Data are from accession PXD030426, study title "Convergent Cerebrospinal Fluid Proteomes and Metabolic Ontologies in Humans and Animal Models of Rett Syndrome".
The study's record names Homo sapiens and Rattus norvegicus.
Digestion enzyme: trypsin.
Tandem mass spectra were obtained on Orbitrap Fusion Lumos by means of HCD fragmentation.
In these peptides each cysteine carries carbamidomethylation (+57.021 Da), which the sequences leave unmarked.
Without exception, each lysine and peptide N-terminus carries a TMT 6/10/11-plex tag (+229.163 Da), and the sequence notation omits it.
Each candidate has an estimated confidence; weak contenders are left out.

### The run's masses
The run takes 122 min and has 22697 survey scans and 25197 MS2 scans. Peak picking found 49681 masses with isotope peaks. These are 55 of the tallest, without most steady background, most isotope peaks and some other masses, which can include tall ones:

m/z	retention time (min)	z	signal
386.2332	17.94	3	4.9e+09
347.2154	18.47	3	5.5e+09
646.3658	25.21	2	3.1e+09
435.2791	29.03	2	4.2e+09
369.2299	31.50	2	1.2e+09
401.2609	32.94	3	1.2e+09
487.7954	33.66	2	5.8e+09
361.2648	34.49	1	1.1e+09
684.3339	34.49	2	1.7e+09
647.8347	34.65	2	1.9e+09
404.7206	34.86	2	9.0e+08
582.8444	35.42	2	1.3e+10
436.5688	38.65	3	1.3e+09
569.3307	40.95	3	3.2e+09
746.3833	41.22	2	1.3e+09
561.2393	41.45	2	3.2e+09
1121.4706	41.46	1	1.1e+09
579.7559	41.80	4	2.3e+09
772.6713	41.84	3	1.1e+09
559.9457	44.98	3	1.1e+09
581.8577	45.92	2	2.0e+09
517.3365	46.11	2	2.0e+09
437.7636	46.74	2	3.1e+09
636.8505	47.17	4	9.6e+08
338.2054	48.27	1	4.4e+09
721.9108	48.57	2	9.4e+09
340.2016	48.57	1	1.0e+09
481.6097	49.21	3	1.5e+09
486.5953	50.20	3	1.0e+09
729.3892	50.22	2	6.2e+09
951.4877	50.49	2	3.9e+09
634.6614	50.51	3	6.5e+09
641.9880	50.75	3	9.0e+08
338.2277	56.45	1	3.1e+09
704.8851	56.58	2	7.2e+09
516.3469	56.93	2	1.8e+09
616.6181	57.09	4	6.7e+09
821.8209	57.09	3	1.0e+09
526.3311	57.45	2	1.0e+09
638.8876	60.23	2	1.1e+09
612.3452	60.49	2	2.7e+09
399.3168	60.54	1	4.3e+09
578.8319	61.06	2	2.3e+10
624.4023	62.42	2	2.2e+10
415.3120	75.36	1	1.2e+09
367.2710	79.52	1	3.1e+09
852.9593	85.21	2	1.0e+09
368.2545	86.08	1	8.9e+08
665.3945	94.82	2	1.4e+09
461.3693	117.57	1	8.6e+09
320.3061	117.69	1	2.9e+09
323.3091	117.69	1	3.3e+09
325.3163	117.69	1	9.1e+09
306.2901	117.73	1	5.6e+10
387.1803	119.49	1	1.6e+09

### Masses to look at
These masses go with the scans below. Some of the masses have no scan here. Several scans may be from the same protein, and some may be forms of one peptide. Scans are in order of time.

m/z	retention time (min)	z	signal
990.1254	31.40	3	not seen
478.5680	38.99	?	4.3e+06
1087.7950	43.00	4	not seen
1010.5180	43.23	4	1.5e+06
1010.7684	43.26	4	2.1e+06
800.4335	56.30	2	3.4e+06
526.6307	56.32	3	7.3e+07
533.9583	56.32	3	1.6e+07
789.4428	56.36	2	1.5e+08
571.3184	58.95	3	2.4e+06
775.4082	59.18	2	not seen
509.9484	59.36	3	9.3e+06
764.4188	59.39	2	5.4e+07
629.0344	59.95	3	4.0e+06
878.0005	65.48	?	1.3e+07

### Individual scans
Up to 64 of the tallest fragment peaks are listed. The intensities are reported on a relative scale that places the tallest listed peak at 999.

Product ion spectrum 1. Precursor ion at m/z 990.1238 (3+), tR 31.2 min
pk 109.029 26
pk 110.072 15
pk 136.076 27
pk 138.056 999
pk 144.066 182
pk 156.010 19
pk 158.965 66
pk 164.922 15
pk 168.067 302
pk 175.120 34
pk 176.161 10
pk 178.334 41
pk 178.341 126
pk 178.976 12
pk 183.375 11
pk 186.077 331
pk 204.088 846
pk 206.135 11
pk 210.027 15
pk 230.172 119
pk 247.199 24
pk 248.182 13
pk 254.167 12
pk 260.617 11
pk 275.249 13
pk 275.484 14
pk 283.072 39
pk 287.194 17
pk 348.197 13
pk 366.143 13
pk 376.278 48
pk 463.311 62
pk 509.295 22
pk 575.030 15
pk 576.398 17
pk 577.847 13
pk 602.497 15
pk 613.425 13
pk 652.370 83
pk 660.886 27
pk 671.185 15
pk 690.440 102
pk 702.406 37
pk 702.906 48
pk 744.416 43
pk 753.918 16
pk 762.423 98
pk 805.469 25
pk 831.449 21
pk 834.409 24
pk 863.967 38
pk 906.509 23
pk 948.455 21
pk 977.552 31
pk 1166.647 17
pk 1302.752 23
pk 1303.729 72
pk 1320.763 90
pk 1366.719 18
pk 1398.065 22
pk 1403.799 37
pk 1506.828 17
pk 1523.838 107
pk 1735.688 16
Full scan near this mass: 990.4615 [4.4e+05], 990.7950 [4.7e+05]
Plausible peptides:
  NATDNISK carrying about 1648 Da of N-glycan of unsettled composition	90%
Source protein: Secretogranin-3 (SCG3, Q8WXD2, Homo sapiens)
Assignments:
ion	m/z
oxonium HexNAc fragment	138.056
oxonium HexNAc fragment	144.066
oxonium HexNAc-2H2O	168.067
oxonium HexNAc-H2O	186.077
oxonium HexNAc	204.088
tag ion	230.172
oxonium HexHexNAc	366.143
y_1+	376.278
y_2+	463.311
y_3+	576.398
Y0++	660.886
y_4+	690.440
Y1++	762.423
y_5+	805.469
Y2++	863.967
y_6+	906.509
y_7+	977.552
Y0+	1320.763
Y1+	1523.838

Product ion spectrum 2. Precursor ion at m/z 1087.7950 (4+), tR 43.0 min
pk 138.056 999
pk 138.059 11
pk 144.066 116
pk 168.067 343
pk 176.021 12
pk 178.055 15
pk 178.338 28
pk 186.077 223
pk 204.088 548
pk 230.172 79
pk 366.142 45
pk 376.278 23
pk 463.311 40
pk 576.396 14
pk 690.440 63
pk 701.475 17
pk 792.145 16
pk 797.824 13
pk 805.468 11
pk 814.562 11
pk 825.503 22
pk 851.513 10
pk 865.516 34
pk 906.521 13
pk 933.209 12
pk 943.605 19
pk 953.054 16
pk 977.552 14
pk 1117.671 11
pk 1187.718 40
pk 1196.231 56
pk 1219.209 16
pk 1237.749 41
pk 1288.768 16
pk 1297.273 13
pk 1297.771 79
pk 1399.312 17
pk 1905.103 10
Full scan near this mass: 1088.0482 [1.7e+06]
Plausible peptides:
  NKLEKNATDNISK carrying about 1956 Da of N-glycan of unsettled composition, taking the precursor as the M+1 isotope peak	90%
Source protein: Secretogranin-3 (SCG3, Q8WXD2, Homo sapiens)
Assignments:
ion	m/z
oxonium HexNAc fragment	138.056
oxonium HexNAc fragment	144.066
oxonium HexNAc-2H2O	168.067
oxonium HexNAc-H2O	186.077
oxonium HexNAc	204.088
tag ion	230.172
oxonium HexHexNAc	366.142
y_1+	376.278
y_2+	463.311
y_3+	576.396
y_4+	690.440
b_2+	701.475
Y0+++	797.824
y_5+	805.468
b_3+	814.562
b_9++	851.513
Y1+++	865.516
y_6+	906.521
Y2+++	933.209
b_4+	943.605
y_7+	977.552
Y0++	1196.231
Y1++	1297.771
Y2++	1399.312

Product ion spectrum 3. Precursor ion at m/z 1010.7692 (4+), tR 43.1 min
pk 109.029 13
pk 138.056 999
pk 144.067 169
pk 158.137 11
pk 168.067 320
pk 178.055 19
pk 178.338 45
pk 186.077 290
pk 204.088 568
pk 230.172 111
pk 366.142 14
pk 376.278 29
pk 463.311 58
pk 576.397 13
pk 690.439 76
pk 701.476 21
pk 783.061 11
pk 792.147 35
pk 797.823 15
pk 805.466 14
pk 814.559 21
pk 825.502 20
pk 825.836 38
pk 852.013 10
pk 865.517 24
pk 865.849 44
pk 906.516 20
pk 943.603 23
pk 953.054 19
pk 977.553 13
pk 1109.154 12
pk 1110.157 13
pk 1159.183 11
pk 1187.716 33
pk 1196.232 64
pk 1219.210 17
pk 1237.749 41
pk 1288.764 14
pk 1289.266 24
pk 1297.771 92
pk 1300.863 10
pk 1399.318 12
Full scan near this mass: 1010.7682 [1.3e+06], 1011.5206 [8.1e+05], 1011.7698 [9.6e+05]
Plausible peptides:
  NKLEKNATDNISK, glycosylated (about 1648 Da of glycan, composition uncertain), taking the precursor as the M+1 isotope peak	90%
Source protein: Secretogranin-3 (SCG3, Q8WXD2, Homo sapiens)
Assignments:
ion	m/z
oxonium HexNAc fragment	138.056
oxonium HexNAc fragment	144.067
oxonium HexNAc-2H2O	168.067
oxonium HexNAc-H2O	186.077
oxonium HexNAc	204.088
tag ion	230.172
oxonium HexHexNAc	366.142
y_1+	376.278
y_2+	463.311
y_3+	576.397
y_4+	690.439
b_2+	701.476
Y0+++	797.823
y_5+	805.466
b_3+	814.559
Y1+++	865.517
Y1+++ isotope	865.849
y_6+	906.516
b_4+	943.603
y_7+	977.553
Y0++	1196.232
Y1++	1297.771
b_5+	1300.863
Y2++	1399.318

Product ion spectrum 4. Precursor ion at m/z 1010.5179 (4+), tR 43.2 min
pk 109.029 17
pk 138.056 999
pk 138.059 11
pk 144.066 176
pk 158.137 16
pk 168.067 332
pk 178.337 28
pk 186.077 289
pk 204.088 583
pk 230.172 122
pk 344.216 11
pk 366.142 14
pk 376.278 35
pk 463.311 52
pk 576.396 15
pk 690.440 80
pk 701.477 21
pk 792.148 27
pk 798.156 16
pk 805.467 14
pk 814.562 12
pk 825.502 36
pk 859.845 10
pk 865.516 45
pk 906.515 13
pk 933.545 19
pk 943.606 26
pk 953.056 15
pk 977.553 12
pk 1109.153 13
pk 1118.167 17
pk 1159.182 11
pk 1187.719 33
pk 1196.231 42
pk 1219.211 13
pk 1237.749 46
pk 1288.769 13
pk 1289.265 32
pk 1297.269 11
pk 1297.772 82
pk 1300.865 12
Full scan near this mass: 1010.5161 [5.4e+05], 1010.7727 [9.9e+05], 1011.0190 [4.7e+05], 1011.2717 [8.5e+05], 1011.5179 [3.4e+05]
Plausible peptides:
  NKLEKNATDNISK, glycosylated (about 1648 Da of glycan, composition uncertain)	90%
Source protein: Secretogranin-3 (SCG3, Q8WXD2, Homo sapiens)
Assignments:
ion	m/z
oxonium HexNAc fragment	138.056
oxonium HexNAc fragment	144.066
oxonium HexNAc-2H2O	168.067
oxonium HexNAc-H2O	186.077
oxonium HexNAc	204.088
tag ion	230.172
b_1+	344.216
oxonium HexHexNAc	366.142
y_1+	376.278
y_2+	463.311
y_3+	576.396
y_4+	690.440
b_2+	701.477
y_5+	805.467
b_3+	814.562
Y1+++	865.516
y_6+	906.515
b_4+	943.606
y_7+	977.553
Y0++	1196.231
Y1++	1297.772
b_5+	1300.865

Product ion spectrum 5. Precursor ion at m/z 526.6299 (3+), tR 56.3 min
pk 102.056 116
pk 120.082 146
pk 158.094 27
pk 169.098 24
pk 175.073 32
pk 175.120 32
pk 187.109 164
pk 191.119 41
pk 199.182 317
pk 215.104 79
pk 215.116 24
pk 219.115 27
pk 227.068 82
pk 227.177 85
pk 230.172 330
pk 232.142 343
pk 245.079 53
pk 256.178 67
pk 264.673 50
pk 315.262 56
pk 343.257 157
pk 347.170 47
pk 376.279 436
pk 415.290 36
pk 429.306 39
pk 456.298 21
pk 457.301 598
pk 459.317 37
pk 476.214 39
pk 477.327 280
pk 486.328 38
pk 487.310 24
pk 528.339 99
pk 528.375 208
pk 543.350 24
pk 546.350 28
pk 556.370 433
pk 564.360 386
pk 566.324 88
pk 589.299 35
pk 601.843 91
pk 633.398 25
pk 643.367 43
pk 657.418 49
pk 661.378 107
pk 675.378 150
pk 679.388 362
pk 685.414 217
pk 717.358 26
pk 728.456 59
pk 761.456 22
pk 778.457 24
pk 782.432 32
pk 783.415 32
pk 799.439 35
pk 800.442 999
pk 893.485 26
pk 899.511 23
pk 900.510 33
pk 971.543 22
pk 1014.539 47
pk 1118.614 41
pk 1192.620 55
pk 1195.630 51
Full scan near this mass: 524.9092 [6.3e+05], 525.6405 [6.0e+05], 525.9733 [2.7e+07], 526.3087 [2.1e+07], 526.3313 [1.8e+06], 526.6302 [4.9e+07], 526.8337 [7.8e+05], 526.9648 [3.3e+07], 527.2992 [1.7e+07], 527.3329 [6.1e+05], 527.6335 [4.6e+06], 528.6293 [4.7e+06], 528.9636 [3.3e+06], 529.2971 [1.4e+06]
Plausible peptides:
  LNVEDVDSTK	99%
Source protein: Secretogranin-3 (SCG3, Q8WXD2, Homo sapiens)
Assignments:
ion	m/z
Imm-E	102.056
int. DV-CO	187.109
int. DV	215.104
int. ED-H2O	227.068
tag ion	230.172
int. ED	245.079
a_1+	315.262
b_1+	343.257
y_1+	376.279
a_2+	429.306
b_2+	457.301
y_2-H2O+	459.317
y_2+	477.327
a_3+	528.375
y_3-H2O+	546.350
b_3+	556.370
y_3+	564.360
a_4+	657.418
y_4-H2O+	661.378
y_4+	679.388
b_4+	685.414
y_5+	778.457
b_5-H2O+	782.432
b_5-NH3+	783.415
b_5+	800.442
y_6+	893.485
b_6+	899.511
b_7+	1014.539

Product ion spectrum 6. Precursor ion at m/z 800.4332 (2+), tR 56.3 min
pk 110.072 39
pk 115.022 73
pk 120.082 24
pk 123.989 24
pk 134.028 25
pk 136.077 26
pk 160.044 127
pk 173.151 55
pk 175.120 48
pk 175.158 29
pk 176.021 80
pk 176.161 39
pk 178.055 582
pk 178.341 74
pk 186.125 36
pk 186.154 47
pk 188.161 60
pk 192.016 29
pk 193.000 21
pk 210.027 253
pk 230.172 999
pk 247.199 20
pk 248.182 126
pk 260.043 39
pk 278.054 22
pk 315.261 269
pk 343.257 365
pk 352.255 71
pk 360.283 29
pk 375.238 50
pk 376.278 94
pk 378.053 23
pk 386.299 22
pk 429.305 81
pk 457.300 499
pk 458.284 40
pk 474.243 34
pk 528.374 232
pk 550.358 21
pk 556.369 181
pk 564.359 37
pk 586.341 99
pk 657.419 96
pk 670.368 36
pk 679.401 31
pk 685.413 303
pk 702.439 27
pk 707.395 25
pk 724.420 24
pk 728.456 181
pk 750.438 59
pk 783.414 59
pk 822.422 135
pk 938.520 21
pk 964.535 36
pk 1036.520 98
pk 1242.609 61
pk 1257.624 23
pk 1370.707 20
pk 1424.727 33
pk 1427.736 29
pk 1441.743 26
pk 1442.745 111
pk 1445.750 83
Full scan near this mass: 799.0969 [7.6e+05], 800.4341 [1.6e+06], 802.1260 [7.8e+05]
Compared with scan 5, the neutral mass is about 21.98 Da heavier. The peaks in common include scan 5's b_1+, b_2+, b_3+, b_4+, y_1+ and y_3+. Shifted by that mass: scan 5's b_5+ to 822.422, b_7+ to 1036.520.
Plausible peptides:
  LNVEDVDSTK + a sodium ion in place of a proton (+21.982 Da) (site open)	90%
Source protein: Secretogranin-3 (SCG3, Q8WXD2, Homo sapiens)
Assignments:
ion	m/z
tag ion	230.172
a_1+	315.261
b_1+	343.257
y_1+	376.278
a_2+	429.305
b_2+	457.300
a_3+	528.374
b_3+	556.369
y_3+	564.359
a_4+	657.419
b_4+	685.413
b_5+	822.422
b_7+	1036.520
y_9+	1257.624

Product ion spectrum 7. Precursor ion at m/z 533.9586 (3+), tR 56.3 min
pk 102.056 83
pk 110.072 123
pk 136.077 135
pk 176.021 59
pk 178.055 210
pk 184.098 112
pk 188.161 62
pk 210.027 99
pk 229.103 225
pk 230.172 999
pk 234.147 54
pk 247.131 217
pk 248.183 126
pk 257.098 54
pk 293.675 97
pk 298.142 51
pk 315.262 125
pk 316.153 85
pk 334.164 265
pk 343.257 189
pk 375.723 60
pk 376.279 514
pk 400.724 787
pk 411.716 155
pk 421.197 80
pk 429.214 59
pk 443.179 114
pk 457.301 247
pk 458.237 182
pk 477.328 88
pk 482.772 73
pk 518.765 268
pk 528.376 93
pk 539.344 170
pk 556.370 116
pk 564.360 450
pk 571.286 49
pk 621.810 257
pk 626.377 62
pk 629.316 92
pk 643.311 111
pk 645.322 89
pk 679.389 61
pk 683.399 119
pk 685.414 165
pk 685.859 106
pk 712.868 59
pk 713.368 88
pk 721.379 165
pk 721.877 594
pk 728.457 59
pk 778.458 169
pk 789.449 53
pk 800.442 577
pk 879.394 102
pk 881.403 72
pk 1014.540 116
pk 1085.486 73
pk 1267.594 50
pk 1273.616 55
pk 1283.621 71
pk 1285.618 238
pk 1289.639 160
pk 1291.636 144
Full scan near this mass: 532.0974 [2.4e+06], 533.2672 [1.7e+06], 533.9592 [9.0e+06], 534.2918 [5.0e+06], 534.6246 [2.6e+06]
Same neutral mass as scan 6, in a different charge state and at about the same time. A modification may sit on another residue here, which would move the fragments between the two sites. Recurring here: scan 6's b_1+, b_2+, b_3+, b_4+, y_1+ and y_3+.
Plausible peptides:
  LNVEDVDSTK, carrying a sodium ion in place of a proton (+21.982 Da) at an undetermined site	90%
Source protein: Secretogranin-3 (SCG3, Q8WXD2, Homo sapiens)
Assignments:
ion	m/z
Imm-E	102.056
tag ion	230.172
a_1+	315.262
b_1+	343.257
y_1+	376.279
y_5++	400.724
b_2+	457.301
y_6++	458.237
y_2+	477.328
a_3+	528.376
b_3-NH3+	539.344
b_3+	556.370
y_3+	564.360
y_9++	629.316
b_4+	685.414
b_5+	800.442

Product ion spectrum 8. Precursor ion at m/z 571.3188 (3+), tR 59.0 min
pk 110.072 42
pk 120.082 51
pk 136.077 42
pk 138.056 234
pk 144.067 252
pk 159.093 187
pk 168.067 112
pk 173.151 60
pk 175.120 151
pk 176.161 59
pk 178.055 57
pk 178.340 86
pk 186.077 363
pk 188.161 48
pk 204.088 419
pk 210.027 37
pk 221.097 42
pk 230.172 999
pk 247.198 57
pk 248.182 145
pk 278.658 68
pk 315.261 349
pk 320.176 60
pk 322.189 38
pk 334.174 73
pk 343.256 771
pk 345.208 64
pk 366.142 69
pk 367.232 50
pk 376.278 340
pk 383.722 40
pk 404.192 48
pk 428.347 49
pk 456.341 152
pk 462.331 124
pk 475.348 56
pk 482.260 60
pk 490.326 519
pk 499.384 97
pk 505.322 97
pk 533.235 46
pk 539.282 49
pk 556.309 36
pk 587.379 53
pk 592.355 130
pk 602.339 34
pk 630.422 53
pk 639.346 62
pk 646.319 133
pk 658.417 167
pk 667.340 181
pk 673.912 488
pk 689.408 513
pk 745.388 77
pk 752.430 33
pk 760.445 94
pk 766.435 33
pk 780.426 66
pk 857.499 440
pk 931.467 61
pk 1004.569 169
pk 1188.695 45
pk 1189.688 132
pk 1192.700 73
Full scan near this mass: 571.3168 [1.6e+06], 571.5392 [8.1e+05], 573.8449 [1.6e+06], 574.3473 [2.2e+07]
Plausible peptides:
  LFPAPS[Glycan:O-HexNAc1Hex1]EK	90%
Source protein: Secretogranin-3 (SCG3, Q8WXD2, Homo sapiens)
Assignments:
ion	m/z
Imm-F	120.082
oxonium HexNAc fragment	138.056
oxonium HexNAc fragment	144.067
oxonium HexNAc-2H2O	168.067
oxonium HexNAc-H2O	186.077
oxonium HexNAc	204.088
tag ion	230.172
a_1+	315.261
b_1+	343.256
y_4++	345.208
oxonium HexHexNAc	366.142
y_1+	376.278
a_2+	462.331
b_2+	490.326
y_2+	505.322
b_3+	587.379
y_3+	592.355
a_4+	630.422
b_4+	658.417
Y0++	673.912
y_4+	689.408
y_5+	760.445
y_6+	857.499
y_7+	1004.569

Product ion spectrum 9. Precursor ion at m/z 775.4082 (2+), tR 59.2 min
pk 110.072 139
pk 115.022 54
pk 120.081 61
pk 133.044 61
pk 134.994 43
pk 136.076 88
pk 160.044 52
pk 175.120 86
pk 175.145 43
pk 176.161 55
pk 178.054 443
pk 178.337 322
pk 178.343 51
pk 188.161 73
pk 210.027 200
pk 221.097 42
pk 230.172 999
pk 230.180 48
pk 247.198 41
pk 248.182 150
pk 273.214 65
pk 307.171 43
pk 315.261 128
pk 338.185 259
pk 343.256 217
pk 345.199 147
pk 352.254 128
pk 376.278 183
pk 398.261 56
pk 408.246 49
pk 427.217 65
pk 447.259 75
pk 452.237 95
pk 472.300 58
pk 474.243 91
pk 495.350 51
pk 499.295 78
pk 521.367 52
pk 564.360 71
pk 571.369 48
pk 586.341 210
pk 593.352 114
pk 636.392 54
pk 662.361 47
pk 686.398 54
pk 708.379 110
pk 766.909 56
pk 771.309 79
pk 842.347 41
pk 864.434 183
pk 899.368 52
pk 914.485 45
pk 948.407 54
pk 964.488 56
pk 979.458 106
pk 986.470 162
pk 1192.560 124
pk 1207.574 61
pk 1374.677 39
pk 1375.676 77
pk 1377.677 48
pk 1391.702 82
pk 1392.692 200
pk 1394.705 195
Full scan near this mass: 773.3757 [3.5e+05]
Plausible peptides:
  LIDDYDSTK with a sodium ion in place of a proton (+21.982 Da); the site is not settled	90%
Source protein: Secretogranin-3 (SCG3, Q8WXD2, Homo sapiens)
Assignments:
ion	m/z
Imm-Y	136.076
tag ion	230.172
a_1+	315.261
b_1+	343.256
y_1+	376.278
y_3+	564.360
b_3+	571.369
b_4+	686.398
prec-NH3++	766.909
y_5+	864.434
y_6+	979.458
b_6+	986.470
y_8+	1207.574

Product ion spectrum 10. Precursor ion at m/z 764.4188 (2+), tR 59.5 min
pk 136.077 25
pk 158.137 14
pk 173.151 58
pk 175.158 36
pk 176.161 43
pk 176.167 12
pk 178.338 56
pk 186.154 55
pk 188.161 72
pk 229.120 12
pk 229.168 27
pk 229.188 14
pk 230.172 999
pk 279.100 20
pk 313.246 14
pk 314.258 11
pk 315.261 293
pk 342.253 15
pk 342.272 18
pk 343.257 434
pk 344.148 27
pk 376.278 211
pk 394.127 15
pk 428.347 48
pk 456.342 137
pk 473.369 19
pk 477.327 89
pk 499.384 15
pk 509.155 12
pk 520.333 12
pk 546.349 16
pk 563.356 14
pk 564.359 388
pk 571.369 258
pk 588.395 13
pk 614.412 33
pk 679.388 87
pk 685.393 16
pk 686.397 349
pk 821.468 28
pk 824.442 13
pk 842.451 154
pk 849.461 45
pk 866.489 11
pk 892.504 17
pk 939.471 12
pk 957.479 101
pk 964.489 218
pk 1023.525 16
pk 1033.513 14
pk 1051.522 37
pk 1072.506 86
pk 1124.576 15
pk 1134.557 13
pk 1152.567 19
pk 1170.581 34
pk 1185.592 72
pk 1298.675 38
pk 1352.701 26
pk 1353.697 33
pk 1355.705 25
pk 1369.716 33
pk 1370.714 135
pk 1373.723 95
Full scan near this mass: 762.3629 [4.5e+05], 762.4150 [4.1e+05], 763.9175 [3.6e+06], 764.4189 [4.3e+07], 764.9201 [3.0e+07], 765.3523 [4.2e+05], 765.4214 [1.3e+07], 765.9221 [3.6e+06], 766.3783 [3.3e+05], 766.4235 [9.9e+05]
Compared with scan 9, the neutral mass is about 21.98 Da lighter. The peaks in common include scan 9's b_1+, b_3+, b_4+, y_1+ and y_3+. Shifted by that mass: scan 9's b_6+ to 964.489, y_5+ to 842.451, y_6+ to 957.479, y_8+ to 1185.592.
Plausible peptides:
  LIDDYDSTK	99%
Source protein: Secretogranin-3 (SCG3, Q8WXD2, Homo sapiens)
Assignments:
ion	m/z
Imm-Y	136.077
int. ID	229.120
tag ion	230.172
int. DY	279.100
a_1+	315.261
b_1+	343.257
int. IDD	344.148
y_1+	376.278
int. DDY	394.127
a_2+	428.347
b_2+	456.342
y_2+	477.327
int. DDYD	509.155
y_3-H2O+	546.349
y_3+	564.359
b_3+	571.369
y_4+	679.388
b_4+	686.397
a_5+	821.468
y_5-H2O+	824.442
y_5+	842.451
b_5+	849.461
y_6-H2O+	939.471
y_6+	957.479
b_6+	964.489
a_7+	1023.525
b_7-H2O+	1033.513
b_7+	1051.522
y_7+	1072.506
a_8+	1124.576
b_8-H2O+	1134.557
b_8+	1152.567
y_8+	1185.592

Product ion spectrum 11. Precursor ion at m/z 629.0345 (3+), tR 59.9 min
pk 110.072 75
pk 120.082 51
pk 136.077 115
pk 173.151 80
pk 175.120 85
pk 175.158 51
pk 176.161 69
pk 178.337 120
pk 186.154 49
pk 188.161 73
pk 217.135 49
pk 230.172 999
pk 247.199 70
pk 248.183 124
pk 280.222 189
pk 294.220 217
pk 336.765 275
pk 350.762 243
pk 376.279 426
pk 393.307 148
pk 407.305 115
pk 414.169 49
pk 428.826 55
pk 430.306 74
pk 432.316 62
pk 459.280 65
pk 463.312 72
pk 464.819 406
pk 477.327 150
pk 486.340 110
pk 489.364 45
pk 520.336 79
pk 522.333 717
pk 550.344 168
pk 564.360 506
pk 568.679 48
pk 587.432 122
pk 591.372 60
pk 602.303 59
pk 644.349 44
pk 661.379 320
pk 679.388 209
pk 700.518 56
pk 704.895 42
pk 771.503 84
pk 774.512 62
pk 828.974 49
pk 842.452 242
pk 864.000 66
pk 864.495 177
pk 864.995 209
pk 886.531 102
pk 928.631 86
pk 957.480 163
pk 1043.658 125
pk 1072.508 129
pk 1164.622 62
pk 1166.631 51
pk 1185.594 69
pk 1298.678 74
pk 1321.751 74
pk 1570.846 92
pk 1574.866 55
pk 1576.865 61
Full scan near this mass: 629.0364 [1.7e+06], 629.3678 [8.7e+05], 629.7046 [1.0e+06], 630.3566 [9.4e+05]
Against scan 10, this peptide measures about 357.26 Da heavier. The peaks in common include that scan's y_1+, y_2+, y_3+, y_4+, y_5+, y_6+, y_7+ and y_8+. Shifted by that mass: that scan's b_1+ to 700.518 (b_2+ here), b_3+ to 928.631 (b_4+ here), b_4+ to 1043.658 (b_5+ here), b_6+ to 1321.751 (b_7+ here).
Plausible peptides:
  KLIDDYDSTK	99%
Source protein: Secretogranin-3 (SCG3, Q8WXD2, Homo sapiens)
Assignments:
ion	m/z
Imm-Y	136.077
tag ion	230.172
b_1++	294.220
b_2++	350.762
y_1+	376.279
b_3++	407.305
b_4++	464.819
y_2+	477.327
b_5++	522.333
y_3+	564.360
b_1+	587.432
b_7++	661.379
y_4+	679.388
b_2+	700.518
b_8++	704.895
y_5+	842.452
b_4+	928.631
y_6+	957.480
b_5+	1043.658
y_7+	1072.508
y_8+	1185.594
y_9+	1298.678
b_7+	1321.751

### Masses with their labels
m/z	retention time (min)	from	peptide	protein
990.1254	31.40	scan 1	NATDNISK carrying about 1648 Da of N-glycan of unsettled composition	SCG3
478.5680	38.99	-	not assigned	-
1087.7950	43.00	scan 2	NKLEKNATDNISK plus an N-glycan near 1956 Da; its composition is open, taking the precursor as the M+1 isotope peak	SCG3
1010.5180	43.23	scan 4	NKLEKNATDNISK, glycosylated (about 1648 Da of glycan, composition uncertain)	SCG3
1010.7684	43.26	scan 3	NKLEKNATDNISK plus an N-glycan near 1648 Da; its composition is open, taking the precursor as the M+1 isotope peak	SCG3
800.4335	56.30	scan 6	LNVEDVDSTK, carrying a sodium ion in place of a proton (+21.982 Da) at an undetermined site	SCG3
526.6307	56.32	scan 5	LNVEDVDSTK	SCG3
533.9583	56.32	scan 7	LNVEDVDSTK + a sodium ion in place of a proton (+21.982 Da) (site open)	SCG3
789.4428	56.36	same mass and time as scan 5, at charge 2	LNVEDVDSTK	SCG3
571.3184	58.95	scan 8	LFPAPS[Glycan:O-HexNAc1Hex1]EK	SCG3
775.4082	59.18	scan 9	LIDDYDSTK and a sodium ion in place of a proton (+21.982 Da), position not fixed by the fragments	SCG3
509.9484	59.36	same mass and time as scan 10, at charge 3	LIDDYDSTK	SCG3
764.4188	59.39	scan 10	LIDDYDSTK	SCG3
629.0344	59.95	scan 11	KLIDDYDSTK	SCG3
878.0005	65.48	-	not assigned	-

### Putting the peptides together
- Scans 1, 2, 3, 4, 5, 6, 7, 8, 9, 10 and 11: 6 peptides of Secretogranin-3 (SCG3, Q8WXD2, Homo sapiens). These scans cover residues 103-112, 115-124 and 341-361 of its 468 residues.